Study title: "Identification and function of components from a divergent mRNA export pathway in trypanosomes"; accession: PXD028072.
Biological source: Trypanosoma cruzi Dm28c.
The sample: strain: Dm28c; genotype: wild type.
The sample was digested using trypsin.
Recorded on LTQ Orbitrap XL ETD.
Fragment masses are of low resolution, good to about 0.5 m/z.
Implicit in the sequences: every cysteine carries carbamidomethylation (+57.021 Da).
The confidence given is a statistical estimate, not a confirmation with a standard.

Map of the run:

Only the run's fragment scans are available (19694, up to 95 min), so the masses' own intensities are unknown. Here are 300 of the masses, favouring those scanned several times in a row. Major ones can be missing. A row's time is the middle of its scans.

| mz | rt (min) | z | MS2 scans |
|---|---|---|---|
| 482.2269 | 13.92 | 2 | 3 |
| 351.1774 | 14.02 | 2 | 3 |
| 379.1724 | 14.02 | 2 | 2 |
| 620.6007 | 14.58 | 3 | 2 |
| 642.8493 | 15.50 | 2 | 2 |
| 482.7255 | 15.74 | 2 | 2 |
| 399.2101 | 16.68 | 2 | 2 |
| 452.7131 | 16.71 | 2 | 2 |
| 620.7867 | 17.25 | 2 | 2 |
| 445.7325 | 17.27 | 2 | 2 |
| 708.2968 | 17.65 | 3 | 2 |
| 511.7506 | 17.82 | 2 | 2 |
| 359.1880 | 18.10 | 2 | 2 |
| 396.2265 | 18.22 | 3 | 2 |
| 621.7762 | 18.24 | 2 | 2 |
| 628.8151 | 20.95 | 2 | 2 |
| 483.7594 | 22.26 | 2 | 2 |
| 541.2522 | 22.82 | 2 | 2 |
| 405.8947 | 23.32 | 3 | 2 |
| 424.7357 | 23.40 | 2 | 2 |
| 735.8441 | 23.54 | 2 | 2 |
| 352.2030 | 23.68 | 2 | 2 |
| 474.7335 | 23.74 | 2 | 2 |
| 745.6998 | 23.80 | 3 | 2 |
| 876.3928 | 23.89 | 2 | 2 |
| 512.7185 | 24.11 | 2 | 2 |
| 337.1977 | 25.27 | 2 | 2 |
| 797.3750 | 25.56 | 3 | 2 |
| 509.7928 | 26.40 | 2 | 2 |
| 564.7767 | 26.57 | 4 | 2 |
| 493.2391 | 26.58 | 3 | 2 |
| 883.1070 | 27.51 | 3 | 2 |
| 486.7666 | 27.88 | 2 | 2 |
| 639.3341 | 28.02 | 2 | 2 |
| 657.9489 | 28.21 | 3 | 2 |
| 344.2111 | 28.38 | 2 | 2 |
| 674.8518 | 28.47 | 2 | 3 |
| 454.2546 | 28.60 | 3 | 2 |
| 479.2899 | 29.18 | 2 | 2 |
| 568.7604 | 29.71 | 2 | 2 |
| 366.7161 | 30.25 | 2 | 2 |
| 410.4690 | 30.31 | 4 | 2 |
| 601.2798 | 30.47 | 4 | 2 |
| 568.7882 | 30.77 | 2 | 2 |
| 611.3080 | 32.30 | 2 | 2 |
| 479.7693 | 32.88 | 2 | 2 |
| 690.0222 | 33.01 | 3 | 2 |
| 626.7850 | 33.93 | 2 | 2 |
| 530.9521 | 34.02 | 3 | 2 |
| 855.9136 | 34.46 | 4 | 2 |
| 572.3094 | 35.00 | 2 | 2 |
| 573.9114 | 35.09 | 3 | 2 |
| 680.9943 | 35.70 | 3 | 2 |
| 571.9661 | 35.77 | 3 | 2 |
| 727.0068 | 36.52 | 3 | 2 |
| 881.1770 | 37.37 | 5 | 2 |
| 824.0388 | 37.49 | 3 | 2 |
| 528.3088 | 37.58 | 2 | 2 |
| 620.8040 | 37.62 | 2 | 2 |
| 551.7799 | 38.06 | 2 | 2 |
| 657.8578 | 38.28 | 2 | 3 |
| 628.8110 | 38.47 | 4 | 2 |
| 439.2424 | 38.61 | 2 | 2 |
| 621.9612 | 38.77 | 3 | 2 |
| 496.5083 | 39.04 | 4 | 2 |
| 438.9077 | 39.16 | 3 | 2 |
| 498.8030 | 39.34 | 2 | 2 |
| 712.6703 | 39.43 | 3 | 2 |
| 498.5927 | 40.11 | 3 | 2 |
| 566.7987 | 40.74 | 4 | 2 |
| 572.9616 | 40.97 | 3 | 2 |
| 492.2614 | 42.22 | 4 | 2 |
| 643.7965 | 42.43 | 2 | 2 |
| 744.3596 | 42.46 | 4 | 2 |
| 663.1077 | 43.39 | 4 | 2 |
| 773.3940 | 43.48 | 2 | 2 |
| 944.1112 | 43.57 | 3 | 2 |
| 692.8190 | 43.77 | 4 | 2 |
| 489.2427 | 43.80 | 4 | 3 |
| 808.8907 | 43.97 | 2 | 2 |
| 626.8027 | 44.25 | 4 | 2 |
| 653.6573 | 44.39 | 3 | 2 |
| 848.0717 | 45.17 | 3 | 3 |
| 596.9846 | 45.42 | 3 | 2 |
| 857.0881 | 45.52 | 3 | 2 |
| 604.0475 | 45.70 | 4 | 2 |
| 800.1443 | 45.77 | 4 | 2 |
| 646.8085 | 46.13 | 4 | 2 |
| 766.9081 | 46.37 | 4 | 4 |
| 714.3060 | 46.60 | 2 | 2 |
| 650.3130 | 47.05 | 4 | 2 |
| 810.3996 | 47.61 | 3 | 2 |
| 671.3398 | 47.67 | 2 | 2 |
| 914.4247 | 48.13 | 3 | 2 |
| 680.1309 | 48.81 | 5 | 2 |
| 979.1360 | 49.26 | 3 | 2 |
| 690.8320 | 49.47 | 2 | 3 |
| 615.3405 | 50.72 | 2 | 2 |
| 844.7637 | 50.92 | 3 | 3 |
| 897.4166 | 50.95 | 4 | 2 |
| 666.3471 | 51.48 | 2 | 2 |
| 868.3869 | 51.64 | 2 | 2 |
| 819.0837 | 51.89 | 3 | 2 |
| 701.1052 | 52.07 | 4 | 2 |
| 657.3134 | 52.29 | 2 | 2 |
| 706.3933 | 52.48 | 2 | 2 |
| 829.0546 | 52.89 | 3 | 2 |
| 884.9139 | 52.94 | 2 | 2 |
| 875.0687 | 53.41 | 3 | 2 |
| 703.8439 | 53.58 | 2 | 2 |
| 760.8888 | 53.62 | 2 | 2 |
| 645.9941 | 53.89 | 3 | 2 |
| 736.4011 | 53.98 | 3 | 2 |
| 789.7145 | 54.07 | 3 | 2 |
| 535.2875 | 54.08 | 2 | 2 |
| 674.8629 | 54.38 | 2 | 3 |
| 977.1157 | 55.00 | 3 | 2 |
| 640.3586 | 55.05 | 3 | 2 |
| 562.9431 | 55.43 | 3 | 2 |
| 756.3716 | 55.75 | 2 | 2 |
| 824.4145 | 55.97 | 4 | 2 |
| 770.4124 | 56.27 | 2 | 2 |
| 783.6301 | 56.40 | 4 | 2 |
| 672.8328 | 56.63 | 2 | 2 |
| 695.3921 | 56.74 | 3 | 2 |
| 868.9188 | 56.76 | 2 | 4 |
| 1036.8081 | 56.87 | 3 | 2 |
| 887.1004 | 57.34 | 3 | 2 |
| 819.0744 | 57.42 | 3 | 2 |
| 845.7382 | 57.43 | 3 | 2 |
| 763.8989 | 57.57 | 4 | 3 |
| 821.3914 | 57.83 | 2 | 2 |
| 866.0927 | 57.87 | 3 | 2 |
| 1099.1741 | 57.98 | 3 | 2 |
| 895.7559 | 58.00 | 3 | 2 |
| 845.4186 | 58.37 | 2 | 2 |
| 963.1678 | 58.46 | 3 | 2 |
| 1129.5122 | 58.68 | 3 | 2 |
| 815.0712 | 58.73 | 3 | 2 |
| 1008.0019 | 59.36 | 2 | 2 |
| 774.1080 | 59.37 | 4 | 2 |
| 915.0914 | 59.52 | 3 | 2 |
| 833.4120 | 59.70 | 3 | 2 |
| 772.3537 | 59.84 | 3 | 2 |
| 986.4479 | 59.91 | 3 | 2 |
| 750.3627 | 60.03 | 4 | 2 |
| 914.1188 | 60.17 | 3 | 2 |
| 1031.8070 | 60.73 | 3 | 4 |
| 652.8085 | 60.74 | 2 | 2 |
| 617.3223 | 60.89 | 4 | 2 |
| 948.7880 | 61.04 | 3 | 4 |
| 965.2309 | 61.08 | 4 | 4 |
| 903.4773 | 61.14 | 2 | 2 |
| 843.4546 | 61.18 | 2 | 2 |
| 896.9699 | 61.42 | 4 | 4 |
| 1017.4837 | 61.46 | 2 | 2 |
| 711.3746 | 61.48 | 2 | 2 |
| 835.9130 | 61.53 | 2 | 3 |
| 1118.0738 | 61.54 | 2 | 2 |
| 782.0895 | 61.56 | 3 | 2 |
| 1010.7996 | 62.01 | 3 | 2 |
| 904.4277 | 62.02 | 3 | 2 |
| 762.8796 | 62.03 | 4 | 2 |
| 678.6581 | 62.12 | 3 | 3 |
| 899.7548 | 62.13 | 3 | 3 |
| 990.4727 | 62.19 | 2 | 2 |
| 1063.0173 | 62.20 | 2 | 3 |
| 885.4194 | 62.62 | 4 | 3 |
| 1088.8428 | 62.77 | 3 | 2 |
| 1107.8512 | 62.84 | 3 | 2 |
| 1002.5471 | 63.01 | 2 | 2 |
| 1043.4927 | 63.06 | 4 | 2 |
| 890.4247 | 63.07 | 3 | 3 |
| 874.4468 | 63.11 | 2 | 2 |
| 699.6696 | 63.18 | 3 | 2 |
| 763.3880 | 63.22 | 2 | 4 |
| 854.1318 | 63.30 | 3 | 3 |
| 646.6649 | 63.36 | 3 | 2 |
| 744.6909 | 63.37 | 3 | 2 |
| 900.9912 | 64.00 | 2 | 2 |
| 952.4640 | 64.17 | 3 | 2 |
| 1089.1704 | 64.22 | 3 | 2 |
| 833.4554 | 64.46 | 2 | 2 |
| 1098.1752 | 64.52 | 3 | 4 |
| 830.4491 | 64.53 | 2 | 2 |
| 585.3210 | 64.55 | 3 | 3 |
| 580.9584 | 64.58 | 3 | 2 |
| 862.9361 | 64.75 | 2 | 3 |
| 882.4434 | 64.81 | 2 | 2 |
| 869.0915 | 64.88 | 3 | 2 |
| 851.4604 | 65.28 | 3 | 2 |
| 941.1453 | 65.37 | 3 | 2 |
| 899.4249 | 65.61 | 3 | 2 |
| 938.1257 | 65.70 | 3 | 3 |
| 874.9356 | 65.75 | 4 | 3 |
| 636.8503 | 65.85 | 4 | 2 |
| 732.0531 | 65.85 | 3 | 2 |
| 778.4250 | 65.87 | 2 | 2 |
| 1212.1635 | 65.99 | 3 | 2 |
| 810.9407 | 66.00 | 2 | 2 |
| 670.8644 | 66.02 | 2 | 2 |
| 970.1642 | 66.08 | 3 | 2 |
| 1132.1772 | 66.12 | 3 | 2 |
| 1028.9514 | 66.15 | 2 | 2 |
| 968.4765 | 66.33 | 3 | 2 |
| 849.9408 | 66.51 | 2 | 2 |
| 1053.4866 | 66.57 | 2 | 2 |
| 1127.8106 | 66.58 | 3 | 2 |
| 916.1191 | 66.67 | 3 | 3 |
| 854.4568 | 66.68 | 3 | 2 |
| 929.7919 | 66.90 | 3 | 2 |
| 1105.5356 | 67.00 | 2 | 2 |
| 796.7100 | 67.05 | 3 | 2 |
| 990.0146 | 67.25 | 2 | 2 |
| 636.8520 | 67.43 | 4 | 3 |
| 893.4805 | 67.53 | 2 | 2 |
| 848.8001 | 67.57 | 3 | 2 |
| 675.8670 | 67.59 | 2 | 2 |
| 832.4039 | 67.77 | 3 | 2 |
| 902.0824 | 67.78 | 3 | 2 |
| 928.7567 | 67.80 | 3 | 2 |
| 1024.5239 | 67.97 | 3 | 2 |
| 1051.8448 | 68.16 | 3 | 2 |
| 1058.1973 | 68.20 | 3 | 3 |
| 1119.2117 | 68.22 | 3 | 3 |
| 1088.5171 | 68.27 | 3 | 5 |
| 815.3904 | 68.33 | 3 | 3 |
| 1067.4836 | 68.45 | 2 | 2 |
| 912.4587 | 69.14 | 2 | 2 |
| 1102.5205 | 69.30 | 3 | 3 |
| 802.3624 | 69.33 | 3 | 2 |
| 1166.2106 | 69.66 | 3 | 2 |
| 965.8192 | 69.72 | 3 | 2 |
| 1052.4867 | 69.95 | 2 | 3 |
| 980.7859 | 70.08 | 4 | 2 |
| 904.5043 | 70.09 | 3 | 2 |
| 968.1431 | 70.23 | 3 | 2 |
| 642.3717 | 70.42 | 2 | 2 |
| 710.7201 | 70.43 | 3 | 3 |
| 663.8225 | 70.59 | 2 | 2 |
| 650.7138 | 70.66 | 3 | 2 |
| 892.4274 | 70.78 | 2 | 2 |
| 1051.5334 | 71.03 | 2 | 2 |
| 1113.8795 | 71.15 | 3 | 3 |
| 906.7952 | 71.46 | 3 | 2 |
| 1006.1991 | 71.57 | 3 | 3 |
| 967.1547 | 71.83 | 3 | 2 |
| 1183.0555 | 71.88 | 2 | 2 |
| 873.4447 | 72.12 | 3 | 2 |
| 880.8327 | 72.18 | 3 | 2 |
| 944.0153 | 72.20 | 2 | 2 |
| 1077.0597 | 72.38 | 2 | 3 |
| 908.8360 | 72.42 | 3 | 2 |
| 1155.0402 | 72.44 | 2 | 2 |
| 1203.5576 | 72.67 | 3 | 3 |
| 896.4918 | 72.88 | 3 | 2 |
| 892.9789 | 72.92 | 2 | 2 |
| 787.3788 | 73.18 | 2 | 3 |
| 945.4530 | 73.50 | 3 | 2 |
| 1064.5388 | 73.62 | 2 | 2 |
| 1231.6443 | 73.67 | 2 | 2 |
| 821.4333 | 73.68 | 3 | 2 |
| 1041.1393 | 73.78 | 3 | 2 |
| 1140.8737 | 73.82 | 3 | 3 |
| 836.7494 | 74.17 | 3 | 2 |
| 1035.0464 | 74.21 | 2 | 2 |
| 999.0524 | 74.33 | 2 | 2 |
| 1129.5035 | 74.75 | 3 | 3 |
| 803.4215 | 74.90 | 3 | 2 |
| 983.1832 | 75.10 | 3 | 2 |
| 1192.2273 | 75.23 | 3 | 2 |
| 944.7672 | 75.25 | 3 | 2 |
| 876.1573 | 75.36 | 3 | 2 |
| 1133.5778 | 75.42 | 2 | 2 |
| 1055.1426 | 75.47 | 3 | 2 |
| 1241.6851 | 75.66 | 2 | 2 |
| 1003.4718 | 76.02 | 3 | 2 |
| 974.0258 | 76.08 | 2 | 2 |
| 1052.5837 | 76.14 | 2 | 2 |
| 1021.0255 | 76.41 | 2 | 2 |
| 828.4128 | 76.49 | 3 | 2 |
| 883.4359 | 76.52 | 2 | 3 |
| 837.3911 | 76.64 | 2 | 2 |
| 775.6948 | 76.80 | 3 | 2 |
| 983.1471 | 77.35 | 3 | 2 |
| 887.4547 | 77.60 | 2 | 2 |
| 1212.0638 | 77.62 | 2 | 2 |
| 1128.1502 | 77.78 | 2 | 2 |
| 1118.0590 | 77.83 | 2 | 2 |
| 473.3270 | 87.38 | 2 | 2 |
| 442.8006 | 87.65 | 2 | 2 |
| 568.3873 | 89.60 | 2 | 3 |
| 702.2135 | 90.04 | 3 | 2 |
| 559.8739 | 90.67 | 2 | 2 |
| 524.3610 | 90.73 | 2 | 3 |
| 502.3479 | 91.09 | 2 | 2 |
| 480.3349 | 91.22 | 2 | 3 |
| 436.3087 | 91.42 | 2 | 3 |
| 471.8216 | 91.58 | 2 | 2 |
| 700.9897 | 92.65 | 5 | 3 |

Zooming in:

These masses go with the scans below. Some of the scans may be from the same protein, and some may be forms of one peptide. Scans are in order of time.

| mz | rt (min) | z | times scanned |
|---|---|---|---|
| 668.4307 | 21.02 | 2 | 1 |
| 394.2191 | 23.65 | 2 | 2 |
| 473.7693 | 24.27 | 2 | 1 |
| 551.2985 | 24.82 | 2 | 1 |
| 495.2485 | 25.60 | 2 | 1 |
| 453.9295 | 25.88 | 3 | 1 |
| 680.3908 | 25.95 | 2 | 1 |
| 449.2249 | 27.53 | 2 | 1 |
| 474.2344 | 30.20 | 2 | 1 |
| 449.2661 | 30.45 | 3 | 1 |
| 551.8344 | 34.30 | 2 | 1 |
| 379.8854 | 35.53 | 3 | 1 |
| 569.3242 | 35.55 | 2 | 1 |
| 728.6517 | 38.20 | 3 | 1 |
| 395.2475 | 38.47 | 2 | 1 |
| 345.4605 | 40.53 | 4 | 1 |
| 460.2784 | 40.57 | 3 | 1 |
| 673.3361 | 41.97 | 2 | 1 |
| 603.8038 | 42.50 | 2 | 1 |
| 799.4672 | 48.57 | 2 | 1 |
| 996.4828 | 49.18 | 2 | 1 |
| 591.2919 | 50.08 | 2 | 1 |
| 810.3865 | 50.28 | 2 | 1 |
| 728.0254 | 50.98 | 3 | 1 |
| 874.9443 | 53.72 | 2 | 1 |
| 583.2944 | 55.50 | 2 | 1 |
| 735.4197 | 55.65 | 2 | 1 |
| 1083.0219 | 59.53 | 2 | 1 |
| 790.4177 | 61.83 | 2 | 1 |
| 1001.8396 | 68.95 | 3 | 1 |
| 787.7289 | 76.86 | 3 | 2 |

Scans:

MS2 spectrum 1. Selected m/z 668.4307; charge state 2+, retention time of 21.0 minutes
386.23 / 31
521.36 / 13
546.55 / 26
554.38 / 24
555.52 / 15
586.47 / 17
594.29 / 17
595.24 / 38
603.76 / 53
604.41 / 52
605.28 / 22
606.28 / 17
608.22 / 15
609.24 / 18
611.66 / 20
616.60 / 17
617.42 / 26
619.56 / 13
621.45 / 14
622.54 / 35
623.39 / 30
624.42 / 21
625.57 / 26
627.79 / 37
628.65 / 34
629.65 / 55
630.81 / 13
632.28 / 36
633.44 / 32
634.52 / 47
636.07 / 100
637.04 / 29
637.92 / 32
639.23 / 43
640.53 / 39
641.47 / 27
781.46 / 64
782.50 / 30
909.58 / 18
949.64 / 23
Hits:
  KPTVKPAVKPAAK picked at isotope +1 (95%)
Identified fragments: 386.23 y4+ | 554.38 b5+ | 781.46 y8+ | 782.50 y8+ iso1 | 909.58 y9+ | 949.64 b9+

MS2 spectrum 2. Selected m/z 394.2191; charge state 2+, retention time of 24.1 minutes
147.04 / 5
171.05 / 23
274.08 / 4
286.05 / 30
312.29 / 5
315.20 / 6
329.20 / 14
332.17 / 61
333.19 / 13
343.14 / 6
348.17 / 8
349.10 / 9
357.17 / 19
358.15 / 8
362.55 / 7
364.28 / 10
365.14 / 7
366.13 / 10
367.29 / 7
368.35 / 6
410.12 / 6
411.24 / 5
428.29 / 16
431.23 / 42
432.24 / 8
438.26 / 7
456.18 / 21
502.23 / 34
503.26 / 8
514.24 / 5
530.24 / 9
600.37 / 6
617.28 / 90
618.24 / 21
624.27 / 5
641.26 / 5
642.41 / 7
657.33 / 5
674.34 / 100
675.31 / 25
Hits:
  LGDAVGQK (99%)
Identified fragments: 147.04 y1+ | 171.05 b2+ | 286.05 b3+ | 315.20 y3-NH3+ | 332.17 y3+ | 357.17 b4+ | 431.23 y4+ | 432.24 y4+ iso1 | 438.26 b5-H2O+ | 456.18 b5+ | 502.23 y5+ | 503.26 y5+ iso1 | 617.28 y6+ | 618.24 y6+ iso1 | 624.27 b7-NH3+ | 641.26 b7+ | 657.33 y7-NH3+ | 674.34 y7+ | 675.31 y7+ iso1

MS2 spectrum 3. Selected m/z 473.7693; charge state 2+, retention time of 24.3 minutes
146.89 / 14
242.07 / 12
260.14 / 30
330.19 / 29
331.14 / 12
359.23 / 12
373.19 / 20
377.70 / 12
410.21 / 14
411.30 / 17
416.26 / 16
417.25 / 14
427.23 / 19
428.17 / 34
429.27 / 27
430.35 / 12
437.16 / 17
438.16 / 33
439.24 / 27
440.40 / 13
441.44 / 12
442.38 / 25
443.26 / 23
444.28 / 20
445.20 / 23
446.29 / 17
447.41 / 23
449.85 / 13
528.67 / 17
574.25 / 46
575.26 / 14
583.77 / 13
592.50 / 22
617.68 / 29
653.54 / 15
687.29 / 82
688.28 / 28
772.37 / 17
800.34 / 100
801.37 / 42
Hits:
  SSRNELLK (99%)
Identified fragments: 242.07 y2-H2O+ | 260.14 y2+ | 331.14 b3+ | 373.19 y3+ | 427.23 b4-H2O+ | 428.17 b4-NH3+ | 445.20 b4+ | 574.25 b5+ | 575.26 b5+ iso1 | 687.29 b6+ | 688.28 b6+ iso1 | 772.37 y6+ | 800.34 b7+ | 801.37 b7+ iso1

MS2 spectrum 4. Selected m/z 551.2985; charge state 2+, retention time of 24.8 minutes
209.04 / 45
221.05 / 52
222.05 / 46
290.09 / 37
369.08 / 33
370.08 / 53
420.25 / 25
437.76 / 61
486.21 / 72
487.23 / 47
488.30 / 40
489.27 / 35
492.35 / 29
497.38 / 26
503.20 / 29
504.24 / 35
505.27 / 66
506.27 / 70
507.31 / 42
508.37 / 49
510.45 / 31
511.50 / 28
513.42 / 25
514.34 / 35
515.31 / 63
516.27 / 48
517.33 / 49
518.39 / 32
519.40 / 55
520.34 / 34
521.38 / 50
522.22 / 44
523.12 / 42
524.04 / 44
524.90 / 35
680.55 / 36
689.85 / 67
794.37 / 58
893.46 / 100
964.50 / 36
Hits:
  HAVSTSVSVSK (99%)
Identified fragments: 209.04 b2+ | 290.09 b3-H2O+ | 420.25 y4+ | 519.40 y5+ | 794.37 y8+ | 893.46 y9+ | 964.50 y10+

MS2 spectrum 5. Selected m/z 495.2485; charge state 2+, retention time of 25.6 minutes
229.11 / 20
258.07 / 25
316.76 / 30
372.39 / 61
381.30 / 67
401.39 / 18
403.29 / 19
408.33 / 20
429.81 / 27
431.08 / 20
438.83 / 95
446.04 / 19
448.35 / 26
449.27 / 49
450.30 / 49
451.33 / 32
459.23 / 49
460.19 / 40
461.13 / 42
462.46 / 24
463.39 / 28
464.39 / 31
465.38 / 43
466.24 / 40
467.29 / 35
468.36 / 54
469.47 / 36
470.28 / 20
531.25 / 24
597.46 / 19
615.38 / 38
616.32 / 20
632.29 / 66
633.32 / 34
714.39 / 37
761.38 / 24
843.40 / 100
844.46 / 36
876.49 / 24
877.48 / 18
Hits:
  (+42.01)-ADETRVEK (99%)
Identified fragments: 229.11 b2+ | 316.76 y5++ | 381.30 y6++ | 429.81 y7-H2O++ | 438.83 y7++ | 459.23 b4+ | 531.25 y4+ | 615.38 b5+ | 616.32 b5+ iso1 | 632.29 y5+ | 633.32 y5+ iso1 | 714.39 b6+ | 761.38 y6+ | 843.40 b7+ | 844.46 b7+ iso1 | 876.49 y7+

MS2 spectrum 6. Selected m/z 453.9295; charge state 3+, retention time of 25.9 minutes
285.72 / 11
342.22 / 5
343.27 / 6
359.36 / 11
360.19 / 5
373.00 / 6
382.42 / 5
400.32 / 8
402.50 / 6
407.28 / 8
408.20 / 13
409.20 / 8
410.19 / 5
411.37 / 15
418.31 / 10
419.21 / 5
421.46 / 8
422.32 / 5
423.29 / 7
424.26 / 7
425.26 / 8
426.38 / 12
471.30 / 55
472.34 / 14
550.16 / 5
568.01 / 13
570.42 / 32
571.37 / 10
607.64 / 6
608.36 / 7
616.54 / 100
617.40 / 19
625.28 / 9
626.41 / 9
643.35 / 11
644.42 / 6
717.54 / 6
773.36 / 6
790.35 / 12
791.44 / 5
Hits:
  KPAATSSFVARPK (99%)
Identified fragments: 285.72 y5++ | 359.36 y6++ | 400.32 y3+ | 411.37 y12+++ | 471.30 y4+ | 472.34 y4+ iso1 | 568.01 y11++ | 570.42 y5+ | 571.37 y5+ iso1 | 616.54 y12++ | 643.35 b7+ | 644.42 b7+ iso1 | 717.54 y6+ | 773.36 b8-NH3+ | 790.35 b8+ | 791.44 b8+ iso1

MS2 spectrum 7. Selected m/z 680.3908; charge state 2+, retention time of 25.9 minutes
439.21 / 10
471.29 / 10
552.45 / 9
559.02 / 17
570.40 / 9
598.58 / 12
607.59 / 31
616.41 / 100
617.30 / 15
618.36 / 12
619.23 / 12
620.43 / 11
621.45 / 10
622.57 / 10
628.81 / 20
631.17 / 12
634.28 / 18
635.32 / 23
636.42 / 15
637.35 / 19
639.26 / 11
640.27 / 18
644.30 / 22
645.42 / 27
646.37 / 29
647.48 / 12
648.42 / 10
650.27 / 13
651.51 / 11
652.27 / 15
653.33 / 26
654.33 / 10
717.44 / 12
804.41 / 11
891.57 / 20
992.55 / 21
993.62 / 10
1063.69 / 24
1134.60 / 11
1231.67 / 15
The same neutral mass as scan 6, at another charge and at about the same time. The peaks in common include scan 6's y4+, y5+, y6+ and y12++.
Hits:
  KPAATSSFVARPK (99%)
Identified fragments: 471.29 y4+ | 552.45 y5-H2O+ | 559.02 b11++ or y11-H2O++ | 570.40 y5+ | 607.59 b12++ or y12-H2O++ | 616.41 y12++ | 717.44 y6+ | 804.41 y7+ | 891.57 y8+ | 992.55 y9+ | 993.62 y9+ iso1 | 1063.69 y10+ | 1134.60 y11+ | 1231.67 y12+

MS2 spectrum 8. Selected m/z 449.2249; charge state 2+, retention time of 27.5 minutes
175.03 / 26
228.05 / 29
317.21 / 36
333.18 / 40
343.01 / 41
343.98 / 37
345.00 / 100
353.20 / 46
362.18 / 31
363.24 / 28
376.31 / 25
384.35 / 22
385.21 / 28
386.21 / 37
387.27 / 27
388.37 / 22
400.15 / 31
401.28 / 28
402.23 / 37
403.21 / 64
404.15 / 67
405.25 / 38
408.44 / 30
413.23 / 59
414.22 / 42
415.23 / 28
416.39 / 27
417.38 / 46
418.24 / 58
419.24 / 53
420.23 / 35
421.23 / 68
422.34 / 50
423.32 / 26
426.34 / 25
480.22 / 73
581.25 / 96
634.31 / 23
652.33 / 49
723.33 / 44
Hits:
  SSAATFASR (99%)
Identified fragments: 175.03 b2+ or y1+ | 228.05 b3-H2O+ | 317.21 b4+ | 333.18 y3+ | 362.18 y7++ | 400.15 b5-H2O+ | 418.24 b5+ | 480.22 y4+ | 581.25 y5+ | 634.31 y6-H2O+ | 652.33 y6+ | 723.33 y7+

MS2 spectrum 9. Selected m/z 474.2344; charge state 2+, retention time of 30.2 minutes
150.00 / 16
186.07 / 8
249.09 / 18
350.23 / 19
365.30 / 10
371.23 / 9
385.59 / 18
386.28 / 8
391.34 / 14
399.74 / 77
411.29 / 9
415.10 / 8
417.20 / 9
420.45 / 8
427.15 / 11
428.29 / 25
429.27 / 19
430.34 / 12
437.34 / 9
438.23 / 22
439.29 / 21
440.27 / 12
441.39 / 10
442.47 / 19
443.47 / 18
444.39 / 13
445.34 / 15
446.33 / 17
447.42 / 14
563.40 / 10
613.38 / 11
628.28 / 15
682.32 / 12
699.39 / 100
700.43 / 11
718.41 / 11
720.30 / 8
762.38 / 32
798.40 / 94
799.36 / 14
Hits:
  NAGKDAAAVM (99%)
Identified fragments: 150.00 y1+ | 186.07 b2+ | 249.09 y2+ | 371.23 b4+ | 399.74 b9++ | 417.20 y9++ | 628.28 b7+ | 682.32 b8-NH3+ | 699.39 b8+ | 700.43 b8+ iso1 | 762.38 y8+ | 798.40 b9+ | 799.36 b9+ iso1

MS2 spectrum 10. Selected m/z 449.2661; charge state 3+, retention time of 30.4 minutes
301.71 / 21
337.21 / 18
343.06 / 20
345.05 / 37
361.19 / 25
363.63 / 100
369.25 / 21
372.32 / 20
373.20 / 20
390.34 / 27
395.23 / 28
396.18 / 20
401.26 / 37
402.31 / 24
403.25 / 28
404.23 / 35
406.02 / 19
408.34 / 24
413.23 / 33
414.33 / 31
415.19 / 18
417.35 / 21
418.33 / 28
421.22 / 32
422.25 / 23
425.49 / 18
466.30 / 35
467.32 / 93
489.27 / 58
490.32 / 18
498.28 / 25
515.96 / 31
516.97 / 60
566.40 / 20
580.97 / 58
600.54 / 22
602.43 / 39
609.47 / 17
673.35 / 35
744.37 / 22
Hits:
  ANKVPYAIVKDK (99%)
Identified fragments: 301.71 y5++ | 337.21 y6++ or b6++ | 345.05 y9+++ | 390.34 y3+ | 395.23 b4-H2O+ | 413.23 b4+ | 467.32 y8++ | 489.27 y4+ | 490.32 y4+ iso1 | 516.97 y9++ | 580.97 y10++ | 600.54 b11++ | 602.43 y5+ | 673.35 b6+ or y6+ | 744.37 b7+

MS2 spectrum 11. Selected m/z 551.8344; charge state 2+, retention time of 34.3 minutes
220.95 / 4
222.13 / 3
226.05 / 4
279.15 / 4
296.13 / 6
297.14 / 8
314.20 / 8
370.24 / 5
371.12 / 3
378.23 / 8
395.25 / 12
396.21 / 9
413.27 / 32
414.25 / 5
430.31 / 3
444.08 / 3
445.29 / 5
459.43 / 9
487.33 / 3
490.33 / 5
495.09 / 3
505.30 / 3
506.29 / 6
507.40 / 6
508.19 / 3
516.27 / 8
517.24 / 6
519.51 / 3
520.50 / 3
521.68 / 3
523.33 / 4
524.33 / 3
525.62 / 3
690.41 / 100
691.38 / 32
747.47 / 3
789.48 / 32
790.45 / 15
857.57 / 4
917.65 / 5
Hits:
  ANKVPYAIVK (99%)
Identified fragments: 296.13 b3-H2O+ | 297.14 b3-NH3+ | 314.20 b3+ | 395.25 b4-H2O+ | 413.27 b4+ | 414.25 b4+ iso1 | 430.31 y4+ | 459.43 y8++ | 516.27 y9++ | 690.41 y6+ | 691.38 y6+ iso1 | 789.48 y7+ | 790.45 y7+ iso1 | 857.57 b8+ | 917.65 y8+

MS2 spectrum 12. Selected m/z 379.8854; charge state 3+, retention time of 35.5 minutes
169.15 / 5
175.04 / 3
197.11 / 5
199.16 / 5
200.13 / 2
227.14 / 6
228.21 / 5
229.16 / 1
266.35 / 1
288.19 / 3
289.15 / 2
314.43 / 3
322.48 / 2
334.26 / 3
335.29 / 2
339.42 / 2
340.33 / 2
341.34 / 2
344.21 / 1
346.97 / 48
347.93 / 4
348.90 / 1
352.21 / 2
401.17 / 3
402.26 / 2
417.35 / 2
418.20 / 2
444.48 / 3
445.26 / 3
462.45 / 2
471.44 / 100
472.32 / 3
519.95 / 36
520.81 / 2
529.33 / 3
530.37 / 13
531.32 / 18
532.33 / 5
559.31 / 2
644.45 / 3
Hits:
  VPPALHQFTK (75%)
Identified fragments: 169.15 a2+ | 197.11 b2+ | 346.97 y9+++ | 471.44 y8++ | 519.95 y9++

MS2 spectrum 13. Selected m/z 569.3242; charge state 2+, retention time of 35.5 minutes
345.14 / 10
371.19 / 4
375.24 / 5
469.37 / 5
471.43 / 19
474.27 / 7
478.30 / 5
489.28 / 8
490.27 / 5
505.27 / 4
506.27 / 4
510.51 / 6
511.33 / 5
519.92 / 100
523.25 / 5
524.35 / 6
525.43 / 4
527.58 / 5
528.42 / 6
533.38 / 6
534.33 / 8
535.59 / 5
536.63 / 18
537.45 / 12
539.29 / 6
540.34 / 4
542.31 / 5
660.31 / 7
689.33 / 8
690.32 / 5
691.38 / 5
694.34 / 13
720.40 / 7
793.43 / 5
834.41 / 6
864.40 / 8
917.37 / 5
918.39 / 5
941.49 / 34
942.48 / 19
Hits:
  VPPALHQFTK (90%)
Identified fragments: 471.43 y8++ | 478.30 b5+ | 505.27 y4-H2O+ | 519.92 y9++ | 523.25 y4+ | 660.31 y5+ | 941.49 y8+ | 942.48 y8+ iso1

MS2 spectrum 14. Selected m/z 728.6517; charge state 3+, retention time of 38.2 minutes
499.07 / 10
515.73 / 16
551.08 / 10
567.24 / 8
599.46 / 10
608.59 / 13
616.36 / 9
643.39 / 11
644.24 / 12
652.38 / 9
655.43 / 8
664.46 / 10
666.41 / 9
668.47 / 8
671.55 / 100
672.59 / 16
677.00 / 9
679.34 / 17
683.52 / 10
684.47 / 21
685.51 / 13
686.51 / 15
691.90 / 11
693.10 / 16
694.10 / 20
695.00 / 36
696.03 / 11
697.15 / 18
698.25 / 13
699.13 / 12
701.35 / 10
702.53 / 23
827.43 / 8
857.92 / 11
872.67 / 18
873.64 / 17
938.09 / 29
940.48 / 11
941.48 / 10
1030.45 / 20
Hits:
  TAHMCLLAADCEDEEYKK (99%)
Identified fragments: 567.24 y4+ | 608.59 y9++ | 671.55 y16+++ | 679.34 y11++ or y5-NH3+ | 695.00 y17+++ | 827.43 b7+ | 872.67 y14++ | 938.09 y15++ | 940.48 y7+

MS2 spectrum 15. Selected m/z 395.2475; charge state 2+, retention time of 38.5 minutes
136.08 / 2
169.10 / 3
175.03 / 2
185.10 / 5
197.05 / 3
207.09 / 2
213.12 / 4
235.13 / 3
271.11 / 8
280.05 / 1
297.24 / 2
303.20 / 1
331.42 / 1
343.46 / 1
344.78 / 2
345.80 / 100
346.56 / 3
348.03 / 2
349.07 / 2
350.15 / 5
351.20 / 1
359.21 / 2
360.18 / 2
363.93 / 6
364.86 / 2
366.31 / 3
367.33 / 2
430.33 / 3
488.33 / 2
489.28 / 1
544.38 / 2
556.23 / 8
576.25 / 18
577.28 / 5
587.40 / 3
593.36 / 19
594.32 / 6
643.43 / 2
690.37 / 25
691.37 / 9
Hits:
  VPYAIVK (99%)
Identified fragments: 136.08 immonium Y | 169.10 a2+ | 197.05 b2+ | 297.24 y5++ | 345.80 y6++ | 359.21 y3+ | 360.18 b3+ | 430.33 y4+ | 576.25 y5-NH3+ | 577.28 y5-NH3+ iso1 | 593.36 y5+ | 594.32 y5+ iso1 | 690.37 y6+ | 691.37 y6+ iso1

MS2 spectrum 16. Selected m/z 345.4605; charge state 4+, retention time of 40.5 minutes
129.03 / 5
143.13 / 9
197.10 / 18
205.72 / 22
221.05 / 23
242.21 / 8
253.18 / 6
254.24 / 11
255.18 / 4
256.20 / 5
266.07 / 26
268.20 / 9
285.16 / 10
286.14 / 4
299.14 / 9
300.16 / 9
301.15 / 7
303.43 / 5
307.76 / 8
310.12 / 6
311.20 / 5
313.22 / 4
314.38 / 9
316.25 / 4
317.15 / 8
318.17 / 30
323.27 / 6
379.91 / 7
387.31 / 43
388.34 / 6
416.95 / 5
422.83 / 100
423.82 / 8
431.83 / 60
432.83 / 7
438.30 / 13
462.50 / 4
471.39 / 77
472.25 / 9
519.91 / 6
Hits:
  LKVPPALHQFTK (99%)
Identified fragments: 242.21 b2+ | 268.20 b5++ | 313.22 a3+ | 387.31 y6++ | 422.83 y7++ or y11+++ | 438.30 b4+ | 471.39 y8++ | 519.91 y9++

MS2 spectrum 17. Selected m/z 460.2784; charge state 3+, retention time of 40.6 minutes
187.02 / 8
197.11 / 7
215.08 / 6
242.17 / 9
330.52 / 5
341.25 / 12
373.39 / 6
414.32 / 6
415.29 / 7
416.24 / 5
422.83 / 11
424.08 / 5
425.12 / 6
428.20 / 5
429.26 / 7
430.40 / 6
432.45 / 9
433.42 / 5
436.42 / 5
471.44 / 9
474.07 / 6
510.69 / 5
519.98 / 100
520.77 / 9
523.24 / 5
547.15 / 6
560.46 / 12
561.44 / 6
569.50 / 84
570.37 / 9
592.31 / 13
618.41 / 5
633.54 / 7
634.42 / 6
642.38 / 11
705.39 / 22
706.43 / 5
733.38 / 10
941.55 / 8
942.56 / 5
Same neutral mass as scan 16, at another charge and at about the same time. The peaks in common include scan 16's b2+, y8++ and y9++.
Hits:
  LKVPPALHQFTK (99%)
Identified fragments: 242.17 b2+ | 341.25 b3+ | 422.83 y7++ or y11+++ | 471.44 y8++ | 519.98 y9++ | 523.24 y4+ | 560.46 y10-H2O++ | 569.50 y10++ | 633.54 y11++ | 642.38 y5-H2O+ | 941.55 y8+ | 942.56 y8+ iso1

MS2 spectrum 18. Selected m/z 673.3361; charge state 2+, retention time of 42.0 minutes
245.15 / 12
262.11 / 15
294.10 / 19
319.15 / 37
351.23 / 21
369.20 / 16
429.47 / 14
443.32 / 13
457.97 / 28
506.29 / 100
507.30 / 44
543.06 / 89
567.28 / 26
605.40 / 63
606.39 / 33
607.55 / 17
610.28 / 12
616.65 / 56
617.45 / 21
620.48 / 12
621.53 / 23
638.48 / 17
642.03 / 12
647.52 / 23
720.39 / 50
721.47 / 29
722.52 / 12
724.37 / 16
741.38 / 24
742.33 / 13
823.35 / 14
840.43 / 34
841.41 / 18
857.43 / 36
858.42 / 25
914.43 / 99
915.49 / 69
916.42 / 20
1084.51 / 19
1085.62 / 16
Hits:
  NFGIGHDVPYAR (99%)
Identified fragments: 245.15 b2-NH3+ | 262.11 b2+ | 319.15 b3+ | 429.47 y7++ | 457.97 y8++ | 506.29 y4+ | 507.30 y4+ iso1 | 543.06 y10++ | 605.40 y5+ | 606.39 y5+ iso1 | 616.65 y11++ | 720.39 y6+ | 721.47 y6+ iso1 | 724.37 b7-NH3+ | 741.38 b7+ | 742.33 b7+ iso1 | 823.35 b8-NH3+ | 840.43 b8+ | 841.41 b8+ iso1 | 857.43 y7+ | 858.42 y7+ iso1 | 914.43 y8+ | 915.49 y8+ iso1 | 1084.51 y10+ | 1085.62 y10+ iso1

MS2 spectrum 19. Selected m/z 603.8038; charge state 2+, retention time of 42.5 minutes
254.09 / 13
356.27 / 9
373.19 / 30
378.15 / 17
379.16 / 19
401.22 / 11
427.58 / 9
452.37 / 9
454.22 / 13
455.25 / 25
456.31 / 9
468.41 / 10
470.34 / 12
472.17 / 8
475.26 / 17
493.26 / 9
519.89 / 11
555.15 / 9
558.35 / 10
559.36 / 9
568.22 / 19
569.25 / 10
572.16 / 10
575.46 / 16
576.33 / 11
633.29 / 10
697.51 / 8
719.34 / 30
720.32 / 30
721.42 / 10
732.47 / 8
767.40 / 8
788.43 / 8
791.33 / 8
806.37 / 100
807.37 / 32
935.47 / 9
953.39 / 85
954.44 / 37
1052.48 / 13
Hits:
  GPVFSEDAGSLK (99%)
Identified fragments: 254.09 b3+ | 373.19 a4+ | 401.22 b4+ | 475.26 y5+ | 575.46 y11++ | 719.34 y7+ | 806.37 y8+ | 807.37 y8+ iso1 | 935.47 y9-H2O+ | 953.39 y9+ | 954.44 y9+ iso1 | 1052.48 y10+

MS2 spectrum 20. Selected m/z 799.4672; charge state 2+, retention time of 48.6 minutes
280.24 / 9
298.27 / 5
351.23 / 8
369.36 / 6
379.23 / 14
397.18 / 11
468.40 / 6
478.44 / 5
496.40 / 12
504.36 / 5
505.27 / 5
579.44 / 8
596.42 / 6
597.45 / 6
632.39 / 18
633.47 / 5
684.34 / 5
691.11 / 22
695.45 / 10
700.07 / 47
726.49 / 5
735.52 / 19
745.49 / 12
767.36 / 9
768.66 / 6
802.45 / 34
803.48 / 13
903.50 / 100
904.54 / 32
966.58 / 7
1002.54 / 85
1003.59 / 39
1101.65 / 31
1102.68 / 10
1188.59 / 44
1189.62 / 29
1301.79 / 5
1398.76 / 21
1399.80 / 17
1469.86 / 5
Hits:
  KAPLSVVTGLQEVTR (99%)
Identified fragments: 280.24 b3-NH3+ | 504.36 y4+ | 579.44 b6-NH3+ | 596.42 b6+ | 632.39 y5+ | 633.47 y5+ iso1 | 691.11 y13-H2O++ | 695.45 b7+ | 700.07 y13++ | 726.49 y14-H2O++ | 735.52 y14++ | 745.49 y6+ | 802.45 y7+ | 803.48 y7+ iso1 | 903.50 y8+ | 904.54 y8+ iso1 | 966.58 b10+ | 1002.54 y9+ | 1003.59 y9+ iso1 | 1101.65 y10+ | 1102.68 y10+ iso1 | 1188.59 y11+ | 1189.62 y11+ iso1 | 1301.79 y12+ | 1398.76 y13+ | 1399.80 y13+ iso1 | 1469.86 y14+

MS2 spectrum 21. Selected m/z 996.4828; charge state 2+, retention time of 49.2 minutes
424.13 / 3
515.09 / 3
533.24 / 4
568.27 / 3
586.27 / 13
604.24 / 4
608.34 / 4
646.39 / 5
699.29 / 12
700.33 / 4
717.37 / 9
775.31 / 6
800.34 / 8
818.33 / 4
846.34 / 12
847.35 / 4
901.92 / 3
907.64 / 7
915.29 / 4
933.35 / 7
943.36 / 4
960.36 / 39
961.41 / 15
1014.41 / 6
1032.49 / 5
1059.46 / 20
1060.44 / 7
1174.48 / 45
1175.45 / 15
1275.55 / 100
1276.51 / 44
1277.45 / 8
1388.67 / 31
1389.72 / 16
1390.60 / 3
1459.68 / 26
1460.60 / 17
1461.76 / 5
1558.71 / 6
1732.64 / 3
Hits:
  TATCVAITDVNAEDEAALK (99%)
Identified fragments: 515.09 b5-H2O+ | 533.24 b5+ | 586.27 b6-H2O+ | 604.24 b6+ | 646.39 y6+ | 699.29 b7-H2O+ | 700.33 b7-H2O+ iso1 | 717.37 b7+ | 775.31 y7+ | 800.34 b8-H2O+ | 818.33 b8+ | 846.34 y8+ | 847.35 y8+ iso1 | 915.29 b9-H2O+ | 933.35 b9+ | 943.36 y9-NH3+ | 960.36 y9+ | 961.41 y9+ iso1 | 1014.41 b10-H2O+ | 1032.49 b10+ | 1059.46 y10+ | 1060.44 y10+ iso1 | 1174.48 y11+ | 1175.45 y11+ iso1 | 1275.55 y12+ | 1276.51 y12+ iso1 | 1388.67 y13+ | 1389.72 y13+ iso1 | 1459.68 y14+ | 1460.60 y14+ iso1 | 1558.71 y15+ | 1732.64 b17+

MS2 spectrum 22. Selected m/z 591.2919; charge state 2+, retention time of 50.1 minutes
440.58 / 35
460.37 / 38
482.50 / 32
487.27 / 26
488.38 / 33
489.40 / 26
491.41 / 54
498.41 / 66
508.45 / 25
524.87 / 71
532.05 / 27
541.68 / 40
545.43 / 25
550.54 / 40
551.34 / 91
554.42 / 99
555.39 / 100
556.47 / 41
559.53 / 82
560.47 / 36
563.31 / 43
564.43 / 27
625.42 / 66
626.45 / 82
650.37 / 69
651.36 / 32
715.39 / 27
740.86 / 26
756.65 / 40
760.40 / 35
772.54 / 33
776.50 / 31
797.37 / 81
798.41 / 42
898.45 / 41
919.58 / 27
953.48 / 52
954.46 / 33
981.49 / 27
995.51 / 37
Hits:
  WPTFVTM(+15.99)QR (99%)
Identified fragments: 498.41 y8++ | 551.34 y4+ | 650.37 y5+ | 651.36 y5+ iso1 | 715.39 b6-NH3+ | 797.37 y6+ | 798.41 y6+ iso1 | 898.45 y7+ | 995.51 y8+

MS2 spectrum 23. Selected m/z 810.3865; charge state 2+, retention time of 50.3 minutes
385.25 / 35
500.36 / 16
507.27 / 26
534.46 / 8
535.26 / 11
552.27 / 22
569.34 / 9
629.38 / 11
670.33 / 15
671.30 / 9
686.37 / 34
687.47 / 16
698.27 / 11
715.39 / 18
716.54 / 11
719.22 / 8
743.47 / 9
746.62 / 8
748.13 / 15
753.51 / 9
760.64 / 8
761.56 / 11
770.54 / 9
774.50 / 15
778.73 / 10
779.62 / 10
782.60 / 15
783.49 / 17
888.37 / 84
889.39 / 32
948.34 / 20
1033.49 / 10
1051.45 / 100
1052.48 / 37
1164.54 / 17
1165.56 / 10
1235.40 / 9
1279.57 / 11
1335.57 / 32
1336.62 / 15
Hits:
  NGLGNLYSDGEDPIR (99%)
Identified fragments: 385.25 y3+ | 500.36 y4+ | 552.27 b6-NH3+ | 569.34 b6+ | 629.38 y5+ | 686.37 y6+ | 687.47 y6+ iso1 | 715.39 b7-NH3+ | 753.51 y14++ | 888.37 y8+ | 889.39 y8+ iso1 | 1033.49 y9-H2O+ | 1051.45 y9+ | 1052.48 y9+ iso1 | 1164.54 y10+ | 1165.56 y10+ iso1 | 1235.40 b12+ | 1335.57 y12+ | 1336.62 y12+ iso1

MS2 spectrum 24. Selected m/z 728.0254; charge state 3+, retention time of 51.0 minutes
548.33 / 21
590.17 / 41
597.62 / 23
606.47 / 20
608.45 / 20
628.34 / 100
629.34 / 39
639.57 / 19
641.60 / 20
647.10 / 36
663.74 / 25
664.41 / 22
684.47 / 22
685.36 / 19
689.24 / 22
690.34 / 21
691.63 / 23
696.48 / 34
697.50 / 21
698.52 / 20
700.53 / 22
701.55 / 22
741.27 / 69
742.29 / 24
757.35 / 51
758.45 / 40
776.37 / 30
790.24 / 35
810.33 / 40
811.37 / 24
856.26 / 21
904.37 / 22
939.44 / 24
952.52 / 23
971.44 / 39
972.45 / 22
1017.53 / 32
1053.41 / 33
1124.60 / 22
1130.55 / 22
Hits:
  QGEEPTVTQQLDVEPENLR (90%)
Identified fragments: 606.47 b11++ | 628.34 y5+ | 629.34 y5+ iso1 | 663.74 b12++ | 741.27 b7+ | 742.29 b7+ iso1 | 757.35 y6+ | 856.26 y7+ | 971.44 y8+ | 972.45 y8+ iso1

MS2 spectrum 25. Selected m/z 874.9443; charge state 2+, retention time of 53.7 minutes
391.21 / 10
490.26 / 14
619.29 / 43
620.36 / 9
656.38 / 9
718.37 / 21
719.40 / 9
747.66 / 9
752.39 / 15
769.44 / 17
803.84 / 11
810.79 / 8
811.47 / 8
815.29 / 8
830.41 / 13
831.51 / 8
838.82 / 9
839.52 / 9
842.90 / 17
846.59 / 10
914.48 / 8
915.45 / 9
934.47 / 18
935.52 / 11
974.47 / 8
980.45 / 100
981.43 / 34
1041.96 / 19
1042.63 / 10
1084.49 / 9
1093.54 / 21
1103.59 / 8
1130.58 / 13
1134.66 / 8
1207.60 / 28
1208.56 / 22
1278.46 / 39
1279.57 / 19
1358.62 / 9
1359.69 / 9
Hits:
  ALASQANIDFVEVESR (99%)
Identified fragments: 391.21 y3+ | 490.26 y4+ | 619.29 y5+ | 620.36 y5+ iso1 | 656.38 b7+ | 718.37 y6+ | 719.40 y6+ iso1 | 752.39 b8-NH3+ | 769.44 b8+ | 839.52 y15++ | 980.45 y8+ | 981.43 y8+ iso1 | 1093.54 y9+ | 1130.58 b11+ | 1207.60 y10+ | 1208.56 y10+ iso1 | 1278.46 y11+ | 1279.57 y11+ iso1 | 1358.62 b13+ | 1359.69 b13+ iso1

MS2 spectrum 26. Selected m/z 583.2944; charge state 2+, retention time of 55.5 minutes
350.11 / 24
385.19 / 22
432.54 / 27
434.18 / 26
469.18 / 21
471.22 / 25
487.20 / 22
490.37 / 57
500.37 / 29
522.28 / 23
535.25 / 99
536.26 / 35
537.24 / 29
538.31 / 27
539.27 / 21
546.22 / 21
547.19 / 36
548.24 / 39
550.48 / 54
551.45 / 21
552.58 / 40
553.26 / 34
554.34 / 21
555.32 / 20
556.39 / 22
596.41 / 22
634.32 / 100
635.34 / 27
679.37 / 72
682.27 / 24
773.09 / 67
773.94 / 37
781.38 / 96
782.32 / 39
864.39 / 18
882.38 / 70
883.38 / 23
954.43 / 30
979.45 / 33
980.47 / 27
Compared with scan 22, the neutral mass is about 16.00 Da lighter. Moved by the same mass: scan 22's y4+ to 535.25, y5+ to 634.32, y6+ to 781.38, y7+ to 882.38, y8+ to 979.45.
Hits:
  WPTFVTMQR (99%)
Identified fragments: 385.19 b3+ | 434.18 y3+ | 490.37 y8++ | 535.25 y4+ | 536.26 y4+ iso1 | 634.32 y5+ | 635.34 y5+ iso1 | 781.38 y6+ | 782.32 y6+ iso1 | 864.39 y7-H2O+ | 882.38 y7+ | 883.38 y7+ iso1 | 979.45 y8+

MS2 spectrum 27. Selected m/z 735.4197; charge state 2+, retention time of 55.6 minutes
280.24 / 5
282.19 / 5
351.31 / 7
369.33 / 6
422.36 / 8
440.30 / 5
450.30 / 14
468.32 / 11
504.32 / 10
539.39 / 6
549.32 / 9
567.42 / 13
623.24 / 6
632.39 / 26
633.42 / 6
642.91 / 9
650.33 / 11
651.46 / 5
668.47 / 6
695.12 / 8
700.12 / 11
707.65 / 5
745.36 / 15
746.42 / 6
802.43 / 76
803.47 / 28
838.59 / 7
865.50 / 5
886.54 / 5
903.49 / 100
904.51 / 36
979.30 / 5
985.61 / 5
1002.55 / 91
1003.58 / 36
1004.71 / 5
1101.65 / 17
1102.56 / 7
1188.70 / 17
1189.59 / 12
Compared with scan 20, the neutral mass is about 128.10 Da lighter. Shared peaks include that scan's y5+, y6+, y7+, y8+, y9+, y10+, y11+ and y13++. Shifted by that mass: scan 20's b6+ to 468.32 (b5+ here), b7+ to 567.42 (b6+ here), b10+ to 838.59 (b9+ here).
Hits:
  APLSVVTGLQEVTR (99%)
Identified fragments: 282.19 b3+ | 351.31 b4-H2O+ | 369.33 b4+ | 440.30 a5+ | 450.30 b5-H2O+ | 468.32 b5+ | 504.32 y4+ | 539.39 a6+ | 549.32 b6-H2O+ | 567.42 b6+ | 632.39 y5+ | 633.42 y5+ iso1 | 650.33 b7-H2O+ | 668.47 b7+ | 700.12 y13++ | 745.36 y6+ | 746.42 y6+ iso1 | 802.43 y7+ | 803.47 y7+ iso1 | 838.59 b9+ | 886.54 y8-NH3+ | 903.49 y8+ | 904.51 y8+ iso1 | 985.61 y9-NH3+ | 1002.55 y9+ | 1003.58 y9+ iso1 | 1101.65 y10+ | 1102.56 y10+ iso1 | 1188.70 y11+ | 1189.59 y11+ iso1

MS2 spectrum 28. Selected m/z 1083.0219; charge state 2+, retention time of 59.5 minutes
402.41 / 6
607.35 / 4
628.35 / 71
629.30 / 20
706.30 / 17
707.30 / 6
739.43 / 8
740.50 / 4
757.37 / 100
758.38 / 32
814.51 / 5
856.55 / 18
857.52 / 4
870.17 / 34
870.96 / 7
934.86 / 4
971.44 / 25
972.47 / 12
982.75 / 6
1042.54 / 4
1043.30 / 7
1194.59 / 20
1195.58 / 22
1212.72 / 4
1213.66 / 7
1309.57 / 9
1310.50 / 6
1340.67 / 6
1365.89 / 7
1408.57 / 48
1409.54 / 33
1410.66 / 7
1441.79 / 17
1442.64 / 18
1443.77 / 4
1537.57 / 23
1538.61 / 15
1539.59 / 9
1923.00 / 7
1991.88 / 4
Relative to scan 24, the neutral mass is about 17.03 Da lighter. The peaks in common include that scan's y5+, y6+, y7+ and y8+.
Hits:
  (-17.03)-QGEEPTVTQQLDVEPENLR (99%)
Identified fragments: 402.41 y3+ | 628.35 y5+ | 629.30 y5+ iso1 | 706.30 b7-H2O+ | 739.43 y6-H2O+ | 740.50 y6-H2O+ iso1 | 757.37 y6+ | 758.38 y6+ iso1 | 856.55 y7+ | 857.52 y7+ iso1 | 870.17 y15++ | 971.44 y8+ | 972.47 y8+ iso1 | 1194.59 b11+ | 1195.58 y10-NH3+ | 1212.72 y10+ | 1309.57 b12+ | 1310.50 b12+ iso1 | 1340.67 y11+ | 1408.57 b13+ | 1409.54 b13+ iso1 | 1441.79 y12+ | 1442.64 y12+ iso1 | 1537.57 b14+ | 1538.61 b14+ iso1

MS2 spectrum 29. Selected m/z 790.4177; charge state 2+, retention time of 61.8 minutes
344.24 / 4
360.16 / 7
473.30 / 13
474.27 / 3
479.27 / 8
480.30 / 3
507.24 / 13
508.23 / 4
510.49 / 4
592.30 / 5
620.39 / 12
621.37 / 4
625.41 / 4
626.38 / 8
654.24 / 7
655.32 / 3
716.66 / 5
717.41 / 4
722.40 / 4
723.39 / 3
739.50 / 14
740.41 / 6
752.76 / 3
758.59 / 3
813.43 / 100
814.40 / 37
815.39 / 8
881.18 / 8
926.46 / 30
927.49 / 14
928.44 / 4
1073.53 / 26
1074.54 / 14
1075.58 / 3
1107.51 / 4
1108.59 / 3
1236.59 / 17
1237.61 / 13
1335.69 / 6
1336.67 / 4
Hits:
  FPVYFLPQDGVAAR (99%)
Identified fragments: 344.24 b3+ | 473.30 y5+ | 474.27 y5+ iso1 | 479.27 a4+ | 507.24 b4+ | 508.23 b4+ iso1 | 626.38 a5+ | 654.24 b5+ | 655.32 b5+ iso1 | 739.50 a6+ | 813.43 y8+ | 814.40 y8+ iso1 | 926.46 y9+ | 927.49 y9+ iso1 | 1073.53 y10+ | 1074.54 y10+ iso1 | 1107.51 b9+ | 1108.59 b9+ iso1 | 1236.59 y11+ | 1237.61 y11+ iso1 | 1335.69 y12+ | 1336.67 y12+ iso1

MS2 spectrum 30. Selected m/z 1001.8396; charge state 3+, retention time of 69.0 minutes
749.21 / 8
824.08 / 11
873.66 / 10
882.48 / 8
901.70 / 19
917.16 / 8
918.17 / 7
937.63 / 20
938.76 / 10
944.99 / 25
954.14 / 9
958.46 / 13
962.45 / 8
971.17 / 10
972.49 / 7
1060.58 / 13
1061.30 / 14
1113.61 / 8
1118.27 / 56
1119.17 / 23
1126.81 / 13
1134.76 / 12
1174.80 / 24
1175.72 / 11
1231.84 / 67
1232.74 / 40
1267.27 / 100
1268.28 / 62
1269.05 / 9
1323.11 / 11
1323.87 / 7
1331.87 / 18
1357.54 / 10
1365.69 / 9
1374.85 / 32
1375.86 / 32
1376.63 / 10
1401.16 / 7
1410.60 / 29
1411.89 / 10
Hits:
  ALASQANIDFVEVESREELAEWAGLQK (90%)
Identified fragments: 917.16 y24+++ | 937.63 y16++ | 1060.58 y18++ | 1113.61 b11-NH3+ | 1118.27 y19++ | 1174.80 y20++ | 1231.84 y21++ | 1267.27 y22++ | 1374.85 y24++ | 1401.16 y25-H2O++ | 1410.60 y25++

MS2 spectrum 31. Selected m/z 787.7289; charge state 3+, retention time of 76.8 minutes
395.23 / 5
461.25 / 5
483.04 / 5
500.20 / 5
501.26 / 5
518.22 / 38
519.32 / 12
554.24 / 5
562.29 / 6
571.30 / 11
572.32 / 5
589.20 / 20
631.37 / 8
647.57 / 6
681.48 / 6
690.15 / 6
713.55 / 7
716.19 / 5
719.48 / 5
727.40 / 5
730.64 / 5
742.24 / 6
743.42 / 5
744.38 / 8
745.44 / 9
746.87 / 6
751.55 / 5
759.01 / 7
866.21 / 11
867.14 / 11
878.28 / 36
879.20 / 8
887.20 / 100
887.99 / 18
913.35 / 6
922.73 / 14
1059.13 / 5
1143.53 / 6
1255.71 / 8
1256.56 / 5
Hits:
  GDEASEPPSLPFGFSVLLGNTAR (90%)
Identified fragments: 461.25 y4+ | 500.20 y5-H2O+ | 501.26 y5-NH3+ | 518.22 y5+ | 519.32 y5+ iso1 | 571.30 b6-H2O+ | 572.32 b6-H2O+ iso1 | 589.20 b6+ | 631.37 y6+ | 690.15 y13++ | 727.40 y7-NH3+ | 744.38 y7+ | 866.21 b17++ | 887.20 y17++ | 922.73 b18++ | 1143.53 y22-H2O++

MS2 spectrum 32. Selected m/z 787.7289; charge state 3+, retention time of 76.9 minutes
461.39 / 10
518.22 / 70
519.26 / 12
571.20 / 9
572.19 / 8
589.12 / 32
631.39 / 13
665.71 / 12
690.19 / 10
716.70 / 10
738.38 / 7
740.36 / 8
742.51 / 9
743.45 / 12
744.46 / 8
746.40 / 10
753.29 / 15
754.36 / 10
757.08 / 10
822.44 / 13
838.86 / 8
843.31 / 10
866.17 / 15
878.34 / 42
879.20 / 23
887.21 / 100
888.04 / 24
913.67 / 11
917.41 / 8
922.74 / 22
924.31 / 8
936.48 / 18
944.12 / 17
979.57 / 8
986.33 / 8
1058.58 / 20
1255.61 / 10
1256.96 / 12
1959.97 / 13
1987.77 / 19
The same precursor as scan 31 and at about the same time. The peaks in common include that scan's b6+, b17++, b18++, y4+, y5+, y6+, y13++ and y17++.
Hits:
  GDEASEPPSLPFGFSVLLGNTAR (90%)
Identified fragments: 461.39 y4+ | 518.22 y5+ | 519.26 y5+ iso1 | 571.20 b6-H2O+ | 589.12 b6+ | 631.39 y6+ | 690.19 y13++ | 716.70 b14++ | 738.38 y14-NH3++ | 746.40 y14++ | 838.86 y16++ | 843.31 y8+ | 866.17 b17++ | 878.34 y17-H2O++ or y17-NH3++ | 887.21 y17++ | 922.74 b18++ | 1058.58 b21++

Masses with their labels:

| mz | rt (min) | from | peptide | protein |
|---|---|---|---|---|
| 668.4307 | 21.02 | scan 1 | KPTVKPAVKPAAK picked at isotope +1 | 60S ribosomal protein L7a (V5DPU1) |
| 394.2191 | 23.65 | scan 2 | LGDAVGQK | 60S ribosomal protein L7a (V5DPU1) |
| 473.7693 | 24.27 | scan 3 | SSRNELLK | 60S ribosomal protein L7a (V5DPU1) |
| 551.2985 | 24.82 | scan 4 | HAVSTSVSVSK | Nicalin (V5BPU6) |
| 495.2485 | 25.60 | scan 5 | (+42.01)-ADETRVEK | 40S ribosomal protein S12 (A0A2V2V275) |
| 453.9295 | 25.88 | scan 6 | KPAATSSFVARPK | 60S ribosomal protein L7a (V5DPU1) |
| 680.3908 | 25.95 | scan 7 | KPAATSSFVARPK | 60S ribosomal protein L7a (V5DPU1) |
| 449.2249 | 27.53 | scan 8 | SSAATFASR | Nicalin (V5BPU6) |
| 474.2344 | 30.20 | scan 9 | NAGKDAAAVM | 60S ribosomal protein L7a (V5DPU1) |
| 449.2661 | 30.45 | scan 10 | ANKVPYAIVKDK | 60S ribosomal protein L7a (V5DPU1) |
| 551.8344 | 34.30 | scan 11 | ANKVPYAIVK | 60S ribosomal protein L7a (V5DPU1) |
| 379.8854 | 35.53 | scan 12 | VPPALHQFTK (uncertain) | 60S ribosomal protein L7a (V5DPU1), if the peptide is right |
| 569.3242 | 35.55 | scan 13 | VPPALHQFTK | 60S ribosomal protein L7a (V5DPU1) |
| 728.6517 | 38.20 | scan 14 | TAHMCLLAADCEDEEYKK | 40S ribosomal protein S12 (A0A2V2V275) |
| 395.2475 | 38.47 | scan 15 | VPYAIVK | 60S ribosomal protein L7a (V5DPU1) |
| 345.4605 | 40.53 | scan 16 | LKVPPALHQFTK | 60S ribosomal protein L7a (V5DPU1) |
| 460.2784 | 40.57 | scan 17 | LKVPPALHQFTK | 60S ribosomal protein L7a (V5DPU1) |
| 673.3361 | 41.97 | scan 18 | NFGIGHDVPYAR | 60S ribosomal protein L7a (V5DPU1) |
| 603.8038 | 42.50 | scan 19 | GPVFSEDAGSLK | Nicalin (V5BPU6) |
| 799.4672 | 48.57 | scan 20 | KAPLSVVTGLQEVTR | 60S ribosomal protein L7a (V5DPU1) |
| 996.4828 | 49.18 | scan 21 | TATCVAITDVNAEDEAALK | 60S ribosomal protein L7a (V5DPU1) |
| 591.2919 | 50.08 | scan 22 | WPTFVTM(+15.99)QR | 60S ribosomal protein L7a (V5DPU1) |
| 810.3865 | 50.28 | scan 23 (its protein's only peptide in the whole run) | NGLGNLYSDGEDPIR | Amino acid transporter (V5BMG4) (rests on one peptide) |
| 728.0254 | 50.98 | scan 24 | QGEEPTVTQQLDVEPENLR | 40S ribosomal protein S12 (A0A2V2V275) |
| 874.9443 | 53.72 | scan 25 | ALASQANIDFVEVESR | 40S ribosomal protein S12 (A0A2V2V275) |
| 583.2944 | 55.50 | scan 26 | WPTFVTMQR | 60S ribosomal protein L7a (V5DPU1) |
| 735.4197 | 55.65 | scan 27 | APLSVVTGLQEVTR | 60S ribosomal protein L7a (V5DPU1) |
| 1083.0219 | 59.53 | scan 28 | (-17.03)-QGEEPTVTQQLDVEPENLR | 40S ribosomal protein S12 (A0A2V2V275) |
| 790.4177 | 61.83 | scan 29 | FPVYFLPQDGVAAR | Nicalin (V5BPU6) |
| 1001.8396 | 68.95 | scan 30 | ALASQANIDFVEVESREELAEWAGLQK | 40S ribosomal protein S12 (A0A2V2V275) |
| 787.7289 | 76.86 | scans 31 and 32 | GDEASEPPSLPFGFSVLLGNTAR | Nicalin (V5BPU6) |

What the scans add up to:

- Scans 1, 2, 3, 6, 7, 9, 10, 11, 13, 15, 16, 17, 18, 20, 21, 22, 26 and 27: 15 peptides of 60S ribosomal protein L7a (TCDM_01690, V5DPU1). These scans cover residues 47-59, 66-90, 98-106, 115-126, 131-138, 172-186, 217-228, 231-257 and 298-307 of its 307 residues. Scan 12 may belong here too.
- Scans 4, 8, 19, 29, 31 and 32: 5 peptides of Nicalin (TCDM_01274, V5BPU6). These scans cover residues 149-162, 267-289, 493-504 and 515-534 of its 604 residues.
- Scans 5, 14, 24, 25, 28 and 30: 5 peptides of 40S ribosomal protein S12 (C4B63_63g282c, A0A2V2V275). These scans cover residues 2-28, 59-76 and 80-106 of its 142 residues.